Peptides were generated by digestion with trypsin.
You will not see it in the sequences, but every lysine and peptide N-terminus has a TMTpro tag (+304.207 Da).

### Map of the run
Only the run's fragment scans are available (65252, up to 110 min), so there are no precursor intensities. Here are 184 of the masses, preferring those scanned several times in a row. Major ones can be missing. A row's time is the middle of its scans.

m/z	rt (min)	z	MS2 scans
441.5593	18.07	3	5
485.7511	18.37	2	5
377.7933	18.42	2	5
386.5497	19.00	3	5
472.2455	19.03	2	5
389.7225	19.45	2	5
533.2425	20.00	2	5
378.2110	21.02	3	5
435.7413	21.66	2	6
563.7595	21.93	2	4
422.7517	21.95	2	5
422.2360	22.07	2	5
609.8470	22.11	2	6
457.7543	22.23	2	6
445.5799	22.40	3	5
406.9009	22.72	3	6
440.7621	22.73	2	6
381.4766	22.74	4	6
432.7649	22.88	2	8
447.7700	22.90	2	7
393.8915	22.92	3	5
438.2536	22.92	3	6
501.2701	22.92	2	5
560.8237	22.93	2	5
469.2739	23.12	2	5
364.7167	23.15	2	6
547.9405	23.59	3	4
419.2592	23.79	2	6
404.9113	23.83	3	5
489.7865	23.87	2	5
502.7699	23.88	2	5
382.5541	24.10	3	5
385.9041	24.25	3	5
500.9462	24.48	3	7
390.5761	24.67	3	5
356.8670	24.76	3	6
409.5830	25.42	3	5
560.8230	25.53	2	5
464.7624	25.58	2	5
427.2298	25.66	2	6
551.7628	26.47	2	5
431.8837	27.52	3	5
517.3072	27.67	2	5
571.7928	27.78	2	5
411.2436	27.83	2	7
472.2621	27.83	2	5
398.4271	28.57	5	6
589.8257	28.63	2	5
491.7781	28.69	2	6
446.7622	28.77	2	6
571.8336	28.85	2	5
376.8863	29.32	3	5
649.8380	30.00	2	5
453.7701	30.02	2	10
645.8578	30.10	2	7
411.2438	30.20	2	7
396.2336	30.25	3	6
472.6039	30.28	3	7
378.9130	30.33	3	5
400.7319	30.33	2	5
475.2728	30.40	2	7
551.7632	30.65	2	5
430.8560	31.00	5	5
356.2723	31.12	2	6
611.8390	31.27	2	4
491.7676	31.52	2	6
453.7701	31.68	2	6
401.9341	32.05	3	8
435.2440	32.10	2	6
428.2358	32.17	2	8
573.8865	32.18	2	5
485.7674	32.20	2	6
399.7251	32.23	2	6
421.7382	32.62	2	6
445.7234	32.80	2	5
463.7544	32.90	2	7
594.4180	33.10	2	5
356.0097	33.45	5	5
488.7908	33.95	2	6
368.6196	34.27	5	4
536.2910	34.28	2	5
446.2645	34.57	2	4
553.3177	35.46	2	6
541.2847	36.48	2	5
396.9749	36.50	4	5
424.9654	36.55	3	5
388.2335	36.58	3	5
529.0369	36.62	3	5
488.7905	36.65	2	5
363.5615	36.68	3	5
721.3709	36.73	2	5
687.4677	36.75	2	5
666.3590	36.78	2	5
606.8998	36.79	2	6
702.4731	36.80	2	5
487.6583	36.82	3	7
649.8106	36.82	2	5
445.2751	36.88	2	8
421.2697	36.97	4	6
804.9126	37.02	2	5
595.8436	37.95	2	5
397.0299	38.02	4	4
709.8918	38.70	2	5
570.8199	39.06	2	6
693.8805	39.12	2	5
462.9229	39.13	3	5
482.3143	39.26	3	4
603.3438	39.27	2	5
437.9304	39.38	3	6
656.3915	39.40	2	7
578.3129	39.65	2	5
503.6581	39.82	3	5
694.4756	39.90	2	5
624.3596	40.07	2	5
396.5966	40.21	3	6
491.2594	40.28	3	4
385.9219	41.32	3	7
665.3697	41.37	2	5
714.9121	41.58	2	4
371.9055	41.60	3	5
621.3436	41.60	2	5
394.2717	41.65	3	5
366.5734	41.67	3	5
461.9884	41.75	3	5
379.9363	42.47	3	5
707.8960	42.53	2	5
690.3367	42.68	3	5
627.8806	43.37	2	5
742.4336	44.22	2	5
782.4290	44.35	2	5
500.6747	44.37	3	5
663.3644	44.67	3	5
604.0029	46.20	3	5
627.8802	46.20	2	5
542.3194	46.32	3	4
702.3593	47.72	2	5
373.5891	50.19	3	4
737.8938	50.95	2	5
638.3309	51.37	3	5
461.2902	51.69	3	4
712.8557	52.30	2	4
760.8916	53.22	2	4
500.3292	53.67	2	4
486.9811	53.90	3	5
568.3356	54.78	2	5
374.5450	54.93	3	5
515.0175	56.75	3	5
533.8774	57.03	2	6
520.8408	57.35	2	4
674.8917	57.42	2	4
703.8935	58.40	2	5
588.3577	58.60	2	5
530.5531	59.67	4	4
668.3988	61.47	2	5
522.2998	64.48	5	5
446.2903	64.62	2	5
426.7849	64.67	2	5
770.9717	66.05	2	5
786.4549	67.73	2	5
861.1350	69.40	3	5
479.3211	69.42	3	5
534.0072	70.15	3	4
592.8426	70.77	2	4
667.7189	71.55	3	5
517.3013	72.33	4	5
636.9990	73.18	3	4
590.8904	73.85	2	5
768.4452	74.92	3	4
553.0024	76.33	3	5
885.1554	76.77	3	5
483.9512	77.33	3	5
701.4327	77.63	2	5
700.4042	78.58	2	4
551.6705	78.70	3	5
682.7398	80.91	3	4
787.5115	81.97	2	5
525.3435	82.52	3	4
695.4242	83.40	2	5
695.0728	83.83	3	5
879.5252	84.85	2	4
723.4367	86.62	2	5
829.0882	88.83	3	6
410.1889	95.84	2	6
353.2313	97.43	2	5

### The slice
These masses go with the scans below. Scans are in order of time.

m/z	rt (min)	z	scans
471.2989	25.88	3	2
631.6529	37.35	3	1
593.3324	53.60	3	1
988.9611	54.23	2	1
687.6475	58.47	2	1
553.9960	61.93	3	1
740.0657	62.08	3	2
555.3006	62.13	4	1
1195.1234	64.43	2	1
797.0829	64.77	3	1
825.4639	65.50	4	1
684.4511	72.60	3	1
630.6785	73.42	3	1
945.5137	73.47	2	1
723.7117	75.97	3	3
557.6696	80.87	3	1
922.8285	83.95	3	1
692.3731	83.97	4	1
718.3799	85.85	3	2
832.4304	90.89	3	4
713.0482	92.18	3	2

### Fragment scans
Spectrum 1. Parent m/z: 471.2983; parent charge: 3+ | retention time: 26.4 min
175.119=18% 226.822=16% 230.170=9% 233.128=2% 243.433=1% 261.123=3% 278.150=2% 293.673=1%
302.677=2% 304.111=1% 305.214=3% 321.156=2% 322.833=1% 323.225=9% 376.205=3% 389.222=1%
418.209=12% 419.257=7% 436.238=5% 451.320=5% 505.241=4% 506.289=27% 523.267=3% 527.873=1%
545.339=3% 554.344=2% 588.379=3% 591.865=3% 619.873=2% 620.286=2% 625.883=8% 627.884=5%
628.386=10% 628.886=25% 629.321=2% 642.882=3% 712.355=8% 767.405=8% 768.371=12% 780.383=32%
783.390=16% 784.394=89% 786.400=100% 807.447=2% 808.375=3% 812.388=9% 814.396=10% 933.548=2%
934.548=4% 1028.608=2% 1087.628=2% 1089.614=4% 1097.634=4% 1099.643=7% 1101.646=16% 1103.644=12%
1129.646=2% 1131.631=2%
Top hit: no peptide assigned

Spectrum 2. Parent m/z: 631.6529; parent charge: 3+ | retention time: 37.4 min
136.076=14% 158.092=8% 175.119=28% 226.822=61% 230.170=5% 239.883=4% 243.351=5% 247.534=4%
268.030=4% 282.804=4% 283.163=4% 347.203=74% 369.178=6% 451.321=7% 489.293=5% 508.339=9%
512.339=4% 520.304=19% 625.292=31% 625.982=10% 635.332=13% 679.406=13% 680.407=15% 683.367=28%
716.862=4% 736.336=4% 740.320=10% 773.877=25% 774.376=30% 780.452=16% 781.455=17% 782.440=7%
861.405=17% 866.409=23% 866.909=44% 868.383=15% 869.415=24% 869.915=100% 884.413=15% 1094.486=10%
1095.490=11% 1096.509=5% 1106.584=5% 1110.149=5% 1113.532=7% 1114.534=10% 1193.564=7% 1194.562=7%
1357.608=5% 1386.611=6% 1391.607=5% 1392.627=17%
Top hit: TNYVSRQDYDTAR, 0.98
Assignments: {"imm. Y": 136.076, "y1-NH3": 158.092, "y1": 175.119, "y3": 347.203, "b2": 520.304, "y5": 625.292, "parent-NH3³⁺": 625.982, "b3": 683.367, "y6": 740.320, "b10²⁺": 773.877, "b10²⁺ isotope": 774.376, "b4": 782.440, "y7": 868.383, "y9-NH3": 1094.486, "y9-NH3 isotope": 1095.490}

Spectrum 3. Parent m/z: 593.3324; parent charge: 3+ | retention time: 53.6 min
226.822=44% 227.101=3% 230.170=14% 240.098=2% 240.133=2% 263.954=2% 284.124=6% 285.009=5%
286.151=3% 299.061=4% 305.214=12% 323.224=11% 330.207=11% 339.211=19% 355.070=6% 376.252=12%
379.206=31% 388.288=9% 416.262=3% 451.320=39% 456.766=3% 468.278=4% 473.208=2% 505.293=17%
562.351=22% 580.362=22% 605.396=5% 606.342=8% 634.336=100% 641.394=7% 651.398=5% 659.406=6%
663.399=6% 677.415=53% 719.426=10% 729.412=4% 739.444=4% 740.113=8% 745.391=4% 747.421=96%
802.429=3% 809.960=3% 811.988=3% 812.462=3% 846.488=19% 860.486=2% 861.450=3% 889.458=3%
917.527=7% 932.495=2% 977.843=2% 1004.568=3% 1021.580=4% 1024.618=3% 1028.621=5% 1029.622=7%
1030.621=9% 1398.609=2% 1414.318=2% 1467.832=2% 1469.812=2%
Top hit: unknown

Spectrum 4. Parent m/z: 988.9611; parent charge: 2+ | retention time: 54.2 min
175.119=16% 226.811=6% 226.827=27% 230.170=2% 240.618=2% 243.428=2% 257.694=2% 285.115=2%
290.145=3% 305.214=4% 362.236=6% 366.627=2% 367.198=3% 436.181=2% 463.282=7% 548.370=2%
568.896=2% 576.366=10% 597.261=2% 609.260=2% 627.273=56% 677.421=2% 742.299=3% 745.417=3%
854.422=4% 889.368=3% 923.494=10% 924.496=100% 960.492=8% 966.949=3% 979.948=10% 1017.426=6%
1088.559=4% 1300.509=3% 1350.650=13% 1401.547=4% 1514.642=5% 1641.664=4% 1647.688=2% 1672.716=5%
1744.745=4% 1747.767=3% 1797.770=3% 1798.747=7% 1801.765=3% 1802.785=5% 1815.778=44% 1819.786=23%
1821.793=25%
Top hit: GTLTN(-nh3)GEQFDSSYDR, 0.70
Assignments: {"y1": 175.119, "y2": 290.145, "whole tag": 305.214, "b1": 362.236, "y3-NH3": 436.181, "b2": 463.282, "a3": 548.370, "b3": 576.366, "y5-H2O": 609.260, "y5": 627.273, "b4": 677.421, "y6": 742.299, "y7": 889.368, "b7": 960.492, "parent-H2O²⁺": 979.948, "y8": 1017.426, "b8": 1088.559, "y11": 1300.509, "b10": 1350.650, "y12": 1401.547, "y13": 1514.642, "b14": 1802.785}

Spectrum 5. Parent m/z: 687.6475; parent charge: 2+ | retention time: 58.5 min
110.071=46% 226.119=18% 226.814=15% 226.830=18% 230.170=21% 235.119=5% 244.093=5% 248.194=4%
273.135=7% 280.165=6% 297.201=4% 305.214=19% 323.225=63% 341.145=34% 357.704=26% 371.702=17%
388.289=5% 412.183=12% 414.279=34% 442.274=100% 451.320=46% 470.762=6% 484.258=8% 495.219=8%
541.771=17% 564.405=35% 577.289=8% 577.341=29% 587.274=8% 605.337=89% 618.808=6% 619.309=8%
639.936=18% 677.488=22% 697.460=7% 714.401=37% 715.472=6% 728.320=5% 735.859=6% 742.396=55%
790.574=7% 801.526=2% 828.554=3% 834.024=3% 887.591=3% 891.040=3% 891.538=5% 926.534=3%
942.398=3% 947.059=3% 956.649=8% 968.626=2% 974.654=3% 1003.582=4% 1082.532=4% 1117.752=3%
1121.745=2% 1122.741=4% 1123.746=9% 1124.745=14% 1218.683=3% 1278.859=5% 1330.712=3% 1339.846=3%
Top hit: unidentified

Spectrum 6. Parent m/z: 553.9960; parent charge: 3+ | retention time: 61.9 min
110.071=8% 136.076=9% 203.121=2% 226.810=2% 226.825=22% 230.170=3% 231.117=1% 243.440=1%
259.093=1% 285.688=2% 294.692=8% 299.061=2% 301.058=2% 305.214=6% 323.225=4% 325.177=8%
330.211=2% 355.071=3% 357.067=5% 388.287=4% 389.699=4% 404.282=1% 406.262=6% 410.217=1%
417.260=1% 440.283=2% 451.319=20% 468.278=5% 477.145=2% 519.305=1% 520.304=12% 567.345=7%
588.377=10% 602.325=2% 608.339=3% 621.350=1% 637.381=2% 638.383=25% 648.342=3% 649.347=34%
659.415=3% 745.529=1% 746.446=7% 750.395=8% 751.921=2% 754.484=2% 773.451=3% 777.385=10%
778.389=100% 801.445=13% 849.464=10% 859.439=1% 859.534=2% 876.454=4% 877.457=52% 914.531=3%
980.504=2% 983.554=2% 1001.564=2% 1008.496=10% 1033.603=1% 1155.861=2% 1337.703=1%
Top hit: YVAYLSAHK, 0.99
Assignments: {"imm. H": 110.071, "imm. Y": 136.076, "y2²⁺": 294.692, "whole tag": 305.214, "y3²⁺": 330.211, "a1": 440.283, "y1": 451.319, "b1": 468.278, "b2": 567.345, "y2": 588.377, "b3": 638.383, "y3": 659.415, "y4": 746.446, "a4": 773.451, "b4": 801.445, "y5": 859.534, "b5": 914.531, "b6-H2O": 983.554, "b6": 1001.564}

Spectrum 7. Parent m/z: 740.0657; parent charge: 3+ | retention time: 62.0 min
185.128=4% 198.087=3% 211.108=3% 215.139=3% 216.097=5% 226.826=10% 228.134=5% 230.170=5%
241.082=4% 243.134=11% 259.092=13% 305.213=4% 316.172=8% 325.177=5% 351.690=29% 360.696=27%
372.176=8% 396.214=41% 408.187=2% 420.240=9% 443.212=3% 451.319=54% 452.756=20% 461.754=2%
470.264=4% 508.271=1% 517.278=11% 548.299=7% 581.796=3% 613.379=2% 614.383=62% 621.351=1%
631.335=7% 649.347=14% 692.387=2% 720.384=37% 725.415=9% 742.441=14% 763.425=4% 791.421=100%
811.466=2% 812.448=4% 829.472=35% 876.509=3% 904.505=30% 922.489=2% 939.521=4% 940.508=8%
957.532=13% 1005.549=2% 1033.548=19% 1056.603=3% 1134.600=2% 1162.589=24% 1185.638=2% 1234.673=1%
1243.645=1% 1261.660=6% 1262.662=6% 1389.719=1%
Top hit: DQTAALEEVQSQYK, 0.99
Assignments: {"int(AL)": 185.128, "int(QS-H2O)": 198.087, "int(LE-CO)": 215.139, "int(QS)": 216.097, "int(VQ)": 228.134, "int(EE-H2O)": 241.082, "int(LE)": 243.134, "int(EE)": 259.092, "whole tag": 305.213, "int(LEE)": 372.176, "b1": 420.240, "int(ALEE)": 443.212, "y1": 451.319, "y5-H2O²⁺": 470.264, "b2": 548.299, "y2": 614.383, "a3": 621.351, "b3-H2O": 631.335, "b3": 649.347, "a4": 692.387, "b4": 720.384, "y3-NH3": 725.415, "y3": 742.441, "a5": 763.425, "b5": 791.421, "y4-H2O": 811.466, "y4-NH3": 812.448, "y4": 829.472, "a6": 876.509, "b6": 904.505, "y5-H2O": 939.521, "y5-NH3": 940.508, "y5": 957.532, "a7": 1005.549, "b7": 1033.548, "y6": 1056.603, "a8": 1134.600, "b8": 1162.589, "y7": 1185.638, "b9-H2O": 1243.645, "b9": 1261.660, "b9 isotope": 1262.662, "b10": 1389.719}

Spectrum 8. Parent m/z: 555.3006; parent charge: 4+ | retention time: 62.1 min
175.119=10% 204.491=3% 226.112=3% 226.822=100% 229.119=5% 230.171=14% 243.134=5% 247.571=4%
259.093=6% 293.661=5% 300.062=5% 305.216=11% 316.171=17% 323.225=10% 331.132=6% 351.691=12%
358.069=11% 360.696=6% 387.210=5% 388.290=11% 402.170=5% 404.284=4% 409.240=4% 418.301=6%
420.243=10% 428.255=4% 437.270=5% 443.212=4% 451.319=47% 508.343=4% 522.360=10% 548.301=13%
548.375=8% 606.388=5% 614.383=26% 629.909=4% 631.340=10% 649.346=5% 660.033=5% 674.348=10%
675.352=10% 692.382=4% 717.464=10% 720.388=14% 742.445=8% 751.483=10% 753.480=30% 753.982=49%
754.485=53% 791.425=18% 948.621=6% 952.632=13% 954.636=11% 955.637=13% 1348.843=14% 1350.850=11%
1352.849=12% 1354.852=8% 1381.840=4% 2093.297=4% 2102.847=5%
Same neutral mass as scan 7, at another charge and at about the same time. Recurring here: scan 7's b1, b2, b3, b4, b5, y1, y2 and y3.
Top hit: DQTAALEEVQSQYK, 0.99
Assignments: {"whole tag": 305.216, "b1": 420.243, "int(ALEE)": 443.212, "y1": 451.319, "b2": 548.301, "y2": 614.383, "b3-H2O": 631.340, "b3": 649.346, "b4": 720.388, "y3": 742.445, "b5": 791.425}

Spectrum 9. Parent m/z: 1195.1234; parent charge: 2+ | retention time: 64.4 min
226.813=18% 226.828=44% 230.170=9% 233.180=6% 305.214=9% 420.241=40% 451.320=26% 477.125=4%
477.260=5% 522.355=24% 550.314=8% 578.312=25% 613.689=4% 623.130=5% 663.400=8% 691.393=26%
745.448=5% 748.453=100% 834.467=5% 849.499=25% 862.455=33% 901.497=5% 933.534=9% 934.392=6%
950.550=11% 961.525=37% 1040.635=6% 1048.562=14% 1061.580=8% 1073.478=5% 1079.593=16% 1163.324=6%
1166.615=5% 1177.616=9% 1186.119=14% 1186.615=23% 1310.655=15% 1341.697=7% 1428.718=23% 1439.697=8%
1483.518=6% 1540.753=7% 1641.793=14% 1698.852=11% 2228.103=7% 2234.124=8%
Top hit: DGTIGNVSFDETTPEAK, 0.99
Assignments: {"whole tag": 305.214, "b1": 420.241, "y1": 451.320, "b2": 477.260, "y2": 522.355, "a3": 550.314, "b3": 578.312, "a4": 663.400, "b4": 691.393, "y4": 748.453, "a6": 834.467, "y5": 849.499, "b6": 862.455, "a7": 933.534, "y6": 950.550, "b7": 961.525, "b8": 1048.562, "y7-H2O": 1061.580, "y7": 1079.593, "b9-H2O": 1177.616, "parent-H2O²⁺": 1186.119, "parent-NH3²⁺": 1186.615, "b10": 1310.655, "y9": 1341.697, "y10": 1428.718, "b11": 1439.697, "b12": 1540.753, "b13": 1641.793, "y13": 1698.852}

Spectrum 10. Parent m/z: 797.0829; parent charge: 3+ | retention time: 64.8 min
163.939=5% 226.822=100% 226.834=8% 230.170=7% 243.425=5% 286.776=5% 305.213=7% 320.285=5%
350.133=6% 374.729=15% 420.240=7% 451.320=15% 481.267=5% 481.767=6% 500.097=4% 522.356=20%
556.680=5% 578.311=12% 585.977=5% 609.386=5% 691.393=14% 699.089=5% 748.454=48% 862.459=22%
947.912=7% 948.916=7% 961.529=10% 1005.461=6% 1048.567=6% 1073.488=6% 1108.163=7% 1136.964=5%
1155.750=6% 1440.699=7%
Same neutral mass as scan 9, at another charge and at about the same time. Recurring here: that scan's b3, b4, b6, b7, b8, y1, y2 and y4.
Top hit: DGTIGNVSFDETTPEAK, 0.99
Assignments: {"whole tag": 305.213, "int(SFD)": 350.133, "y4²⁺": 374.729, "b1": 420.240, "y1": 451.320, "y2": 522.356, "b3": 578.311, "b4": 691.393, "y4": 748.454, "b6": 862.459, "b7": 961.529, "b8": 1048.567}

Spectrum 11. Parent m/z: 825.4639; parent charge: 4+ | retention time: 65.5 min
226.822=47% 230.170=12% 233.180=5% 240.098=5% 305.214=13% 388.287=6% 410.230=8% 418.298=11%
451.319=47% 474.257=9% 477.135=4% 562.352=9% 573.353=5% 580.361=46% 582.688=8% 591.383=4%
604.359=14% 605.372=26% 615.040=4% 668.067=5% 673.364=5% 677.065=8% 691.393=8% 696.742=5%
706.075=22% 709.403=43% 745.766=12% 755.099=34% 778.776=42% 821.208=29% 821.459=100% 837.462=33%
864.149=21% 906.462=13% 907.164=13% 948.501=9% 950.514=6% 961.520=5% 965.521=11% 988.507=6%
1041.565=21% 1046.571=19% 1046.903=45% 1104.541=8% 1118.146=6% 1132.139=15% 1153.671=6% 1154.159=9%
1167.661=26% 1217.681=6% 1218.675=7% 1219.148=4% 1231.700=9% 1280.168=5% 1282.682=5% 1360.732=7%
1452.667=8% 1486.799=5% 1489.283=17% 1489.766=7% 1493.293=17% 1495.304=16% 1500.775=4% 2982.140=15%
Top hit: LGSSQKPSRPVPWSFAQQEEK, 0.99
Assignments: {"whole tag": 305.214, "y4-H2O²⁺": 410.230, "b1": 418.298, "y1": 451.319, "y5-H2O²⁺": 474.257, "b3": 562.352, "y2": 580.361, "b11³⁺": 582.688, "b6²⁺": 605.372, "b12³⁺": 615.040, "b13³⁺": 677.065, "y3-H2O": 691.393, "b14³⁺": 706.075, "y3": 709.403, "b15³⁺": 755.099, "b16³⁺": 778.776, "parent-NH3⁴⁺": 821.208, "b17³⁺": 821.459, "y4": 837.462, "b18³⁺": 864.149, "b19³⁺": 907.164, "y5-NH3": 948.501, "y5": 965.521, "y14-NH3²⁺": 988.507, "b15²⁺": 1132.139, "b16²⁺": 1167.661, "b17²⁺": 1231.700, "y18-NH3²⁺": 1360.732}

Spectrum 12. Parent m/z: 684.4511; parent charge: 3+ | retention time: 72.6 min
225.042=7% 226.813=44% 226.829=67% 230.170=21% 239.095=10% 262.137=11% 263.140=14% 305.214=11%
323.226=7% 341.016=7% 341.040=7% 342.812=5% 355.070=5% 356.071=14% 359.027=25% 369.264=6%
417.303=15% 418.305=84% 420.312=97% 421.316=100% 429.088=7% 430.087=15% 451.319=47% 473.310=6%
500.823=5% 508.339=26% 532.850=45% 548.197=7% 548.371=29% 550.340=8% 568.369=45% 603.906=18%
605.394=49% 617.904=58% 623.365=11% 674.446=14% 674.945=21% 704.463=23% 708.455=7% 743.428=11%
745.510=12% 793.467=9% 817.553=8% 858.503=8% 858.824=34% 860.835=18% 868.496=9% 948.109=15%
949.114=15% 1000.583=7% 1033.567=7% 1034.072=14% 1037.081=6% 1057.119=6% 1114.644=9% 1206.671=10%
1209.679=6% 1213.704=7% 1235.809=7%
Top hit: KVIDAVIVGPK, 0.99
Assignments: {"whole tag": 305.214, "b1²⁺": 369.264, "y1": 451.319, "b4²⁺": 532.850, "y2": 548.371, "b5²⁺": 568.369, "y3": 605.394, "b6²⁺": 617.904, "b7²⁺": 674.446, "b7²⁺ isotope": 674.945, "y4": 704.463, "y5": 817.553}

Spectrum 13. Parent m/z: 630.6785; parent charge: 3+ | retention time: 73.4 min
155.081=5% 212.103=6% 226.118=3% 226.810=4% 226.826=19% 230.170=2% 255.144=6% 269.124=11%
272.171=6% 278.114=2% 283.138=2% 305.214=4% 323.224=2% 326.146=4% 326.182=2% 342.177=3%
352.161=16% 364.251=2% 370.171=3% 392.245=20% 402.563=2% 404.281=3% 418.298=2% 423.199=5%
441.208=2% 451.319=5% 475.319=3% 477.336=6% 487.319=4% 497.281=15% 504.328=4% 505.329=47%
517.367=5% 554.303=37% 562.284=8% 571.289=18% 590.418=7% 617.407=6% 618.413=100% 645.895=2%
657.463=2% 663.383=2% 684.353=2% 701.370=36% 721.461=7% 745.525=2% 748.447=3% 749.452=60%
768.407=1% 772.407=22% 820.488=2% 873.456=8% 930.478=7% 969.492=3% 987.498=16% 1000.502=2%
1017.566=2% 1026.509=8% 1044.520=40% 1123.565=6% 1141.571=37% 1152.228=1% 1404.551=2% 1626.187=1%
Top hit: SILMPGGGTAFGPQPR, 0.99
Assignments: {"int(PG)": 155.081, "int(PGG)": 212.103, "int(PQ)": 226.118, "y2-NH3": 255.144, "int(PGGG)": 269.124, "y2": 272.171, "int(GPQ)": 283.138, "whole tag": 305.214, "a1": 364.251, "int(PGGGT)": 370.171, "b1": 392.245, "int(PGGGTA)": 441.208, "a2": 477.336, "b2-H2O": 487.319, "y4": 497.281, "b2": 505.329, "y5": 554.303, "y12-H2O²⁺": 562.284, "y12²⁺": 571.289, "a3": 590.418, "b3": 618.413, "y6": 701.370, "a4": 721.461, "b4": 749.452, "y7": 772.407, "y8": 873.456, "y9": 930.478, "y10-H2O": 969.492, "y10": 987.498, "b8": 1017.566, "y11-H2O": 1026.509, "y11": 1044.520, "y12-H2O": 1123.565, "y12": 1141.571}

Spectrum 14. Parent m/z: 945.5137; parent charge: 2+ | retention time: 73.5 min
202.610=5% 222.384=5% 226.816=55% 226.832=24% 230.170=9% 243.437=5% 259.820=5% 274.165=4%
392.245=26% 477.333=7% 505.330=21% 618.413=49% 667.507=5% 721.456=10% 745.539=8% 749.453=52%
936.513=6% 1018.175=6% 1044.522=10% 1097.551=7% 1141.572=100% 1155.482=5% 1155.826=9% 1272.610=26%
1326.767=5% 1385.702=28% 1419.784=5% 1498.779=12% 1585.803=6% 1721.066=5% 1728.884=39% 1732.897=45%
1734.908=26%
The same neutral mass as scan 13, in a different charge state and at about the same time. Shared peaks include that scan's b1, b2, b3, b4, y11 and y12.
Top hit: SILMPGGGTAFGPQPR, 0.90
Assignments: {"b1": 392.245, "a2": 477.333, "b2": 505.330, "b3": 618.413, "a4": 721.456, "b4": 749.453, "parent-H2O²⁺": 936.513, "y11": 1044.522, "y12": 1141.572, "y13": 1272.610, "y14": 1385.702, "y15": 1498.779}

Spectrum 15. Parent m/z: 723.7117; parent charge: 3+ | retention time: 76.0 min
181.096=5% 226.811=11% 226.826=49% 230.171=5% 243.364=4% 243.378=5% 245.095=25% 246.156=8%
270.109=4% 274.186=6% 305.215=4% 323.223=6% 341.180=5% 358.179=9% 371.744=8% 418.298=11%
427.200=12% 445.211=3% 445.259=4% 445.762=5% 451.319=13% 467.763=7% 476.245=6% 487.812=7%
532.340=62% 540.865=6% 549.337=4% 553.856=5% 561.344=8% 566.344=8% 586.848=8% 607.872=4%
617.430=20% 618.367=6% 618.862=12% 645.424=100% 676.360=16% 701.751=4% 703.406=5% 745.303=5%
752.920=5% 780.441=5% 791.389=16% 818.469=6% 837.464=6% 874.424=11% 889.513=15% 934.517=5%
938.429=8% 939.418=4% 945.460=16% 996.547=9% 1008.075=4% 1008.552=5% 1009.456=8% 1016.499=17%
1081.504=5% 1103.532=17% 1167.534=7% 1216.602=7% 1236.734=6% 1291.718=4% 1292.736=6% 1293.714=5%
Top hit: LNIPM(ox)LSAAM(ox)DTVTEAR, 0.99
Assignments: {"int(PM(ox))": 245.095, "y2": 246.156, "whole tag": 305.215, "int(IPM(ox))": 358.179, "b1": 418.298, "int(PM(ox)LS)": 445.211, "y4": 476.245, "b2": 532.340, "a3": 617.430, "b3": 645.424, "y6": 676.360, "y7": 791.389, "y8-CH4SO": 874.424, "b5": 889.513, "y8": 938.429, "y9-CH4SO": 945.460, "y9": 1009.456, "y10-CH4SO": 1016.499, "y11-CH4SO": 1103.532, "y11": 1167.534}

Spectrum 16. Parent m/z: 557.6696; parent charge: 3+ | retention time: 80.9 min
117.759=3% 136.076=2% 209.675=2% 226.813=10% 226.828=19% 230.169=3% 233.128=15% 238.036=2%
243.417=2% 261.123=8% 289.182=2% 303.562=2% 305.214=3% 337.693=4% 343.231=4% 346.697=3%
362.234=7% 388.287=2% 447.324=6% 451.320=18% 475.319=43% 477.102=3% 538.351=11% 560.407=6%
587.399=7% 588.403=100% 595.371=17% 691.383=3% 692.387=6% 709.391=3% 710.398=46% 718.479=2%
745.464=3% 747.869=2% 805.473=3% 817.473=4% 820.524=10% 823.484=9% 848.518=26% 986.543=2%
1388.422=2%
Top hit: GLLPYLN(deam)GSK, 0.99
Assignments: {"imm. Y": 136.076, "int(PY-CO)": 233.128, "int(PY)": 261.123, "y3-H2O²⁺": 289.182, "whole tag": 305.214, "y4-H2O²⁺": 346.697, "b1": 362.234, "a2": 447.324, "y1": 451.320, "b2": 475.319, "y2": 538.351, "a3": 560.407, "b3": 588.403, "y3": 595.371, "y4-H2O": 692.387, "y4": 710.398, "y5-H2O": 805.473, "a5": 820.524, "y5": 823.484, "b5": 848.518, "y6": 986.543}

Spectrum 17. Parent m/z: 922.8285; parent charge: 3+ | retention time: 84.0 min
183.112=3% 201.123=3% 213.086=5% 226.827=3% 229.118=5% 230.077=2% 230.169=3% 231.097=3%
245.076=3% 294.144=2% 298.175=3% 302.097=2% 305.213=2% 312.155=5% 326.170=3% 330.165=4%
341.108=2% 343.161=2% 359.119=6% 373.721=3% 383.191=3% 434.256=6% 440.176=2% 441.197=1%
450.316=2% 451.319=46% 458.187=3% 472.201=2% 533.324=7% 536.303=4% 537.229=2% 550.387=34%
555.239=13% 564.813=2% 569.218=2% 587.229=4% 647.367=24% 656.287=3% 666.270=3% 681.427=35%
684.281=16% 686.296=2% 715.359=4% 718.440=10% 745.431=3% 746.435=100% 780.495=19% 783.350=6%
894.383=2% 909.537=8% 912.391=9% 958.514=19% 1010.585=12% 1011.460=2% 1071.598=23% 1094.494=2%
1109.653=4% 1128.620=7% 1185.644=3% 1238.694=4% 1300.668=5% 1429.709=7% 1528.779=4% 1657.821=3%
Top hit: EVNVPDIGGDEVEVTEVMVK, 0.99
Assignments: {"int(VT-H2O)": 183.112, "int(VT)": 201.123, "int(PD)": 213.086, "int(DI)": 229.118, "int(GGD)": 230.077, "int(TE)": 231.097, "int(DE)": 245.076, "int(GDE)": 302.097, "whole tag": 305.213, "int(VPD)": 312.155, "int(PDI)": 326.170, "int(EVT)": 330.165, "int(DIGG)": 343.161, "int(GGDE)": 359.119, "int(PDIG)": 383.191, "b1": 434.256, "y1": 451.319, "b2": 533.324, "y2": 550.387, "int(PDIGGD)": 555.239, "b3": 647.367, "y3": 681.427, "a4": 718.440, "b4": 746.435, "y4": 780.495, "y5": 909.537, "b6": 958.514, "y6": 1010.585, "b7": 1071.598, "y7": 1109.653, "b8": 1128.620, "b9": 1185.644, "y8": 1238.694, "b10": 1300.668, "b11": 1429.709, "b12": 1528.779, "b13": 1657.821}

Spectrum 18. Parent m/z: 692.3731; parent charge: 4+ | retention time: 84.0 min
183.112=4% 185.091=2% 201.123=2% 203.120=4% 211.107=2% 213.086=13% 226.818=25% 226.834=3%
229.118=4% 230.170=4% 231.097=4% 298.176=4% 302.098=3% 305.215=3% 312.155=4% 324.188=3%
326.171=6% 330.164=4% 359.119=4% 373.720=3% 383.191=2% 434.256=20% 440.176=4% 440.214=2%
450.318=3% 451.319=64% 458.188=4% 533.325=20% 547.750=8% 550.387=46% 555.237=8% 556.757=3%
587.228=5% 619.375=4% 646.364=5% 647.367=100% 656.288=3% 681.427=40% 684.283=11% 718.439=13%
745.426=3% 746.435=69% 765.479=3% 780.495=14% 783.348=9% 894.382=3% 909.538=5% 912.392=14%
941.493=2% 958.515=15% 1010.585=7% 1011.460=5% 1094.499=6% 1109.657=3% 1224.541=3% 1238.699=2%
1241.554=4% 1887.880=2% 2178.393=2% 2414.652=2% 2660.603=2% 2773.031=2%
Same neutral mass as scan 17, at another charge and at about the same time. Shared peaks include that scan's y1, y2, y3, y4, y5, y6, y7 and y8.
Top hit: EVNVPDIGGDEVEVTEVMVK, 0.99
Assignments: {"int(VT-H2O)": 183.112, "int(PD-CO)": 185.091, "int(VT)": 201.123, "int(PD)": 213.086, "int(DI)": 229.118, "int(TE)": 231.097, "int(GDE)": 302.098, "whole tag": 305.215, "int(VPD)": 312.155, "int(PDI)": 326.171, "int(EVT)": 330.164, "int(GGDE)": 359.119, "int(PDIG)": 383.191, "b1": 434.256, "int(PDIGG)": 440.214, "y1": 451.319, "b2": 533.325, "y2": 550.387, "int(PDIGGD)": 555.237, "a3": 619.375, "b3": 647.367, "y3": 681.427, "a4": 718.439, "b4": 746.435, "y4": 780.495, "y5": 909.538, "b6-NH3": 941.493, "b6": 958.515, "y6": 1010.585, "y7": 1109.657, "y8": 1238.699}

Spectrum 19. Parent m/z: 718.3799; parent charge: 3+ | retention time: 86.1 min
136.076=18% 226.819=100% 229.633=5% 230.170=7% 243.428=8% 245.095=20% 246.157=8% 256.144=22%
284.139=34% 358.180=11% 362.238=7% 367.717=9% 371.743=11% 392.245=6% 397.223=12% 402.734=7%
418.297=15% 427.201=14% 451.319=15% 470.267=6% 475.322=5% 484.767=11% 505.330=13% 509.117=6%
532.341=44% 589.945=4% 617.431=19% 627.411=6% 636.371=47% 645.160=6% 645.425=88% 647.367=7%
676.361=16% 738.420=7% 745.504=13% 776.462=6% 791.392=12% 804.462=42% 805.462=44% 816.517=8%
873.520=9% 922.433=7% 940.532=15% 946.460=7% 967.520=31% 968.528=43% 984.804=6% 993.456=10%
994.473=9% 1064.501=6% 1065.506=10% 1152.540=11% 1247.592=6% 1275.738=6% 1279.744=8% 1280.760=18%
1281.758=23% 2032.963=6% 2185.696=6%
Relative to scan 15, this peptide measures about 16.00 Da lighter. The peaks in common include scan 15's b1, b2, b3, y2, y6 and y7. Moved by the same mass: that scan's y8 to 922.433, y9 to 993.456.
Top hit: LNIPM(ox)LSAAMDTVTEAR, 0.98
Assignments: {"y2": 246.157, "int(IPM(ox))": 358.180, "b1": 418.297, "b2": 532.341, "a3": 617.431, "b3-H2O": 627.411, "b3": 645.425, "y6": 676.361, "y7": 791.392, "y8": 922.433, "y9": 993.456, "y10": 1064.501, "y12-NH3": 1247.592}

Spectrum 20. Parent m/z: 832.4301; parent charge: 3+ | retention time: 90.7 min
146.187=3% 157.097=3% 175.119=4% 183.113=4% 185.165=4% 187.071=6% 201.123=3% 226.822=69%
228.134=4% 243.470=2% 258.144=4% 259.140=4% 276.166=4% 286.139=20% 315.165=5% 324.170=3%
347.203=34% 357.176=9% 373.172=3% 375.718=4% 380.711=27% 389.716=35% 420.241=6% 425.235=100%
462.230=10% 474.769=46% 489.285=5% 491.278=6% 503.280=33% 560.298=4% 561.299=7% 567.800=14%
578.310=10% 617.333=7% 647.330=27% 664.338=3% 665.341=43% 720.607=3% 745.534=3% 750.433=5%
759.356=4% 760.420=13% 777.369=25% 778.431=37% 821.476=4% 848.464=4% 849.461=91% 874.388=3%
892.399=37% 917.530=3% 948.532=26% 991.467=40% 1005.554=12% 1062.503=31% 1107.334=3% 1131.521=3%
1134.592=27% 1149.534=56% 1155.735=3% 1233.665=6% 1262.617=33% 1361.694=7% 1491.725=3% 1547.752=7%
Top hit: DASSIAVGEVISAVDESVDATR, 0.99
Assignments: {"int(VG)": 157.097, "y1": 175.119, "int(SI-H2O)": 183.113, "int(GE)": 187.071, "int(SI)": 201.123, "int(AVG)": 228.134, "int(SAV)": 258.144, "y2-NH3": 259.140, "y2": 276.166, "int(VGE)": 286.139, "y3": 347.203, "int(AVGE)": 357.176, "int(SAVD)": 373.172, "b1": 420.241, "y4": 462.230, "b2": 491.278, "b3-H2O": 560.298, "y5": 561.299, "b3": 578.310, "b4-H2O": 647.330, "b4": 665.341, "a5": 750.433, "y7-H2O": 759.356, "b5-H2O": 760.420, "y7": 777.369, "b5": 778.431, "b6": 849.461, "y8-H2O": 874.388, "y8": 892.399, "b7": 948.532, "y9": 991.467, "b8": 1005.554, "y10": 1062.503, "y11-H2O": 1131.521, "b9": 1134.592, "y11": 1149.534, "b10": 1233.665, "y12": 1262.617, "y13": 1361.694, "y15": 1547.752}

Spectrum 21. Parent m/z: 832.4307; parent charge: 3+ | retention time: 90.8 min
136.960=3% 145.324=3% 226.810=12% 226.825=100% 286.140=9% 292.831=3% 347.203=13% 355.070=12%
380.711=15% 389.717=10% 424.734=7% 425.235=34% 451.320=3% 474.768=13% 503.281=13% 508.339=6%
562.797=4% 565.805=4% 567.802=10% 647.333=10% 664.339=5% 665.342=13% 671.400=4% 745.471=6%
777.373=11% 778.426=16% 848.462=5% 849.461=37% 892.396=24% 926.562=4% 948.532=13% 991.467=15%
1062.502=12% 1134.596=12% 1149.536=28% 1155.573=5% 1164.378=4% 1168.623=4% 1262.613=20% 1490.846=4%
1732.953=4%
Same precursor as scan 20 and at about the same time. Recurring here: scan 20's b9, y3, y7, y8, y9, y10, y11 and y12.
Top hit: DASSIAVGEVISAVDESVDATR, 0.99
Assignments: {"int(VGE)": 286.140, "y3": 347.203, "b4-H2O": 647.333, "b4": 665.342, "y7": 777.373, "b5": 778.426, "b6": 849.461, "y8": 892.396, "b7": 948.532, "y9": 991.467, "y10": 1062.502, "b9": 1134.596, "y11": 1149.536, "y12": 1262.613}

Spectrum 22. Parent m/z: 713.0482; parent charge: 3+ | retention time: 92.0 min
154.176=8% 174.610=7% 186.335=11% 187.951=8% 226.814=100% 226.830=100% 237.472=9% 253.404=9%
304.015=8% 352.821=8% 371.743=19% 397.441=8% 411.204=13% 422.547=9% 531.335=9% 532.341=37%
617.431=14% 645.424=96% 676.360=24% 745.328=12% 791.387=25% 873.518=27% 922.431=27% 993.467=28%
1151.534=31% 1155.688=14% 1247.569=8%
Compared with scan 19, this peptide measures about 16.00 Da lighter. The peaks in common include that scan's b2, b3, y6, y7, y8 and y9.
Top hit: LNIPMLSAAMDTVTEAR, 0.99
Assignments: {"b2": 532.341, "a3": 617.431, "b3": 645.424, "y6": 676.360, "y7": 791.387, "b5": 873.518, "y8": 922.431, "y9": 993.467, "y11": 1151.534}

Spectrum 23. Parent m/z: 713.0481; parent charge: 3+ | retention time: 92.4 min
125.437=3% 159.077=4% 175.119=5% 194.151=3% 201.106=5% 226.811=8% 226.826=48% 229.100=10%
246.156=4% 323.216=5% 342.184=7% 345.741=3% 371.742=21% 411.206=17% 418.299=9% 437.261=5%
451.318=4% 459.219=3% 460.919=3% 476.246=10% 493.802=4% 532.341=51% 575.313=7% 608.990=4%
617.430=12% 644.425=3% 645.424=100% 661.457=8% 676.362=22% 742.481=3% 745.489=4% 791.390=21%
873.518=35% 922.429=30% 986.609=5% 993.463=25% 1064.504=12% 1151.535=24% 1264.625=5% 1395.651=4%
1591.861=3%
The same precursor as scan 22 and at about the same time. The peaks in common include that scan's b2, b3, b5, y6, y7, y8, y9 and y11.
Top hit: LNIPMLSAAMDTVTEAR, 0.99
Assignments: {"int(SA)": 159.077, "y1": 175.119, "int(PM-CO)": 201.106, "int(PM)": 229.100, "y2": 246.156, "int(IPM)": 342.184, "b1": 418.299, "y4-NH3": 459.219, "y4": 476.246, "b2": 532.341, "y5": 575.313, "a3": 617.430, "b3": 645.424, "y6": 676.362, "b4": 742.481, "y7": 791.390, "b5": 873.518, "y8": 922.429, "b6": 986.609, "y9": 993.463, "y10": 1064.504, "y11": 1151.535, "y12": 1264.625, "y13": 1395.651}

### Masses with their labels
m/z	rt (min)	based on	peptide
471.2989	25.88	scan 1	unknown
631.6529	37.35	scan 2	TNYVSRQDYDTAR
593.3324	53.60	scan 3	unknown
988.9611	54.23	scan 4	GTLTN(-nh3)GEQFDSSYDR (uncertain)
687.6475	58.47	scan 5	unknown
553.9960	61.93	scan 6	YVAYLSAHK
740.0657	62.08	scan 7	DQTAALEEVQSQYK
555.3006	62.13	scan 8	DQTAALEEVQSQYK
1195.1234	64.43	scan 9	DGTIGNVSFDETTPEAK
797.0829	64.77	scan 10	DGTIGNVSFDETTPEAK
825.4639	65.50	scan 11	LGSSQKPSRPVPWSFAQQEEK
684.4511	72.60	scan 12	KVIDAVIVGPK
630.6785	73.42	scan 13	SILMPGGGTAFGPQPR
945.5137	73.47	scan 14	SILMPGGGTAFGPQPR
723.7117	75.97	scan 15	LNIPM(ox)LSAAM(ox)DTVTEAR
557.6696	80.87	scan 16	GLLPYLN(deam)GSK
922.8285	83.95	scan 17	EVNVPDIGGDEVEVTEVMVK
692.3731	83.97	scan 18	EVNVPDIGGDEVEVTEVMVK
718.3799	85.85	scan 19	LNIPM(ox)LSAAMDTVTEAR
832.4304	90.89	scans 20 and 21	DASSIAVGEVISAVDESVDATR
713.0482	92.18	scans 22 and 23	LNIPMLSAAMDTVTEAR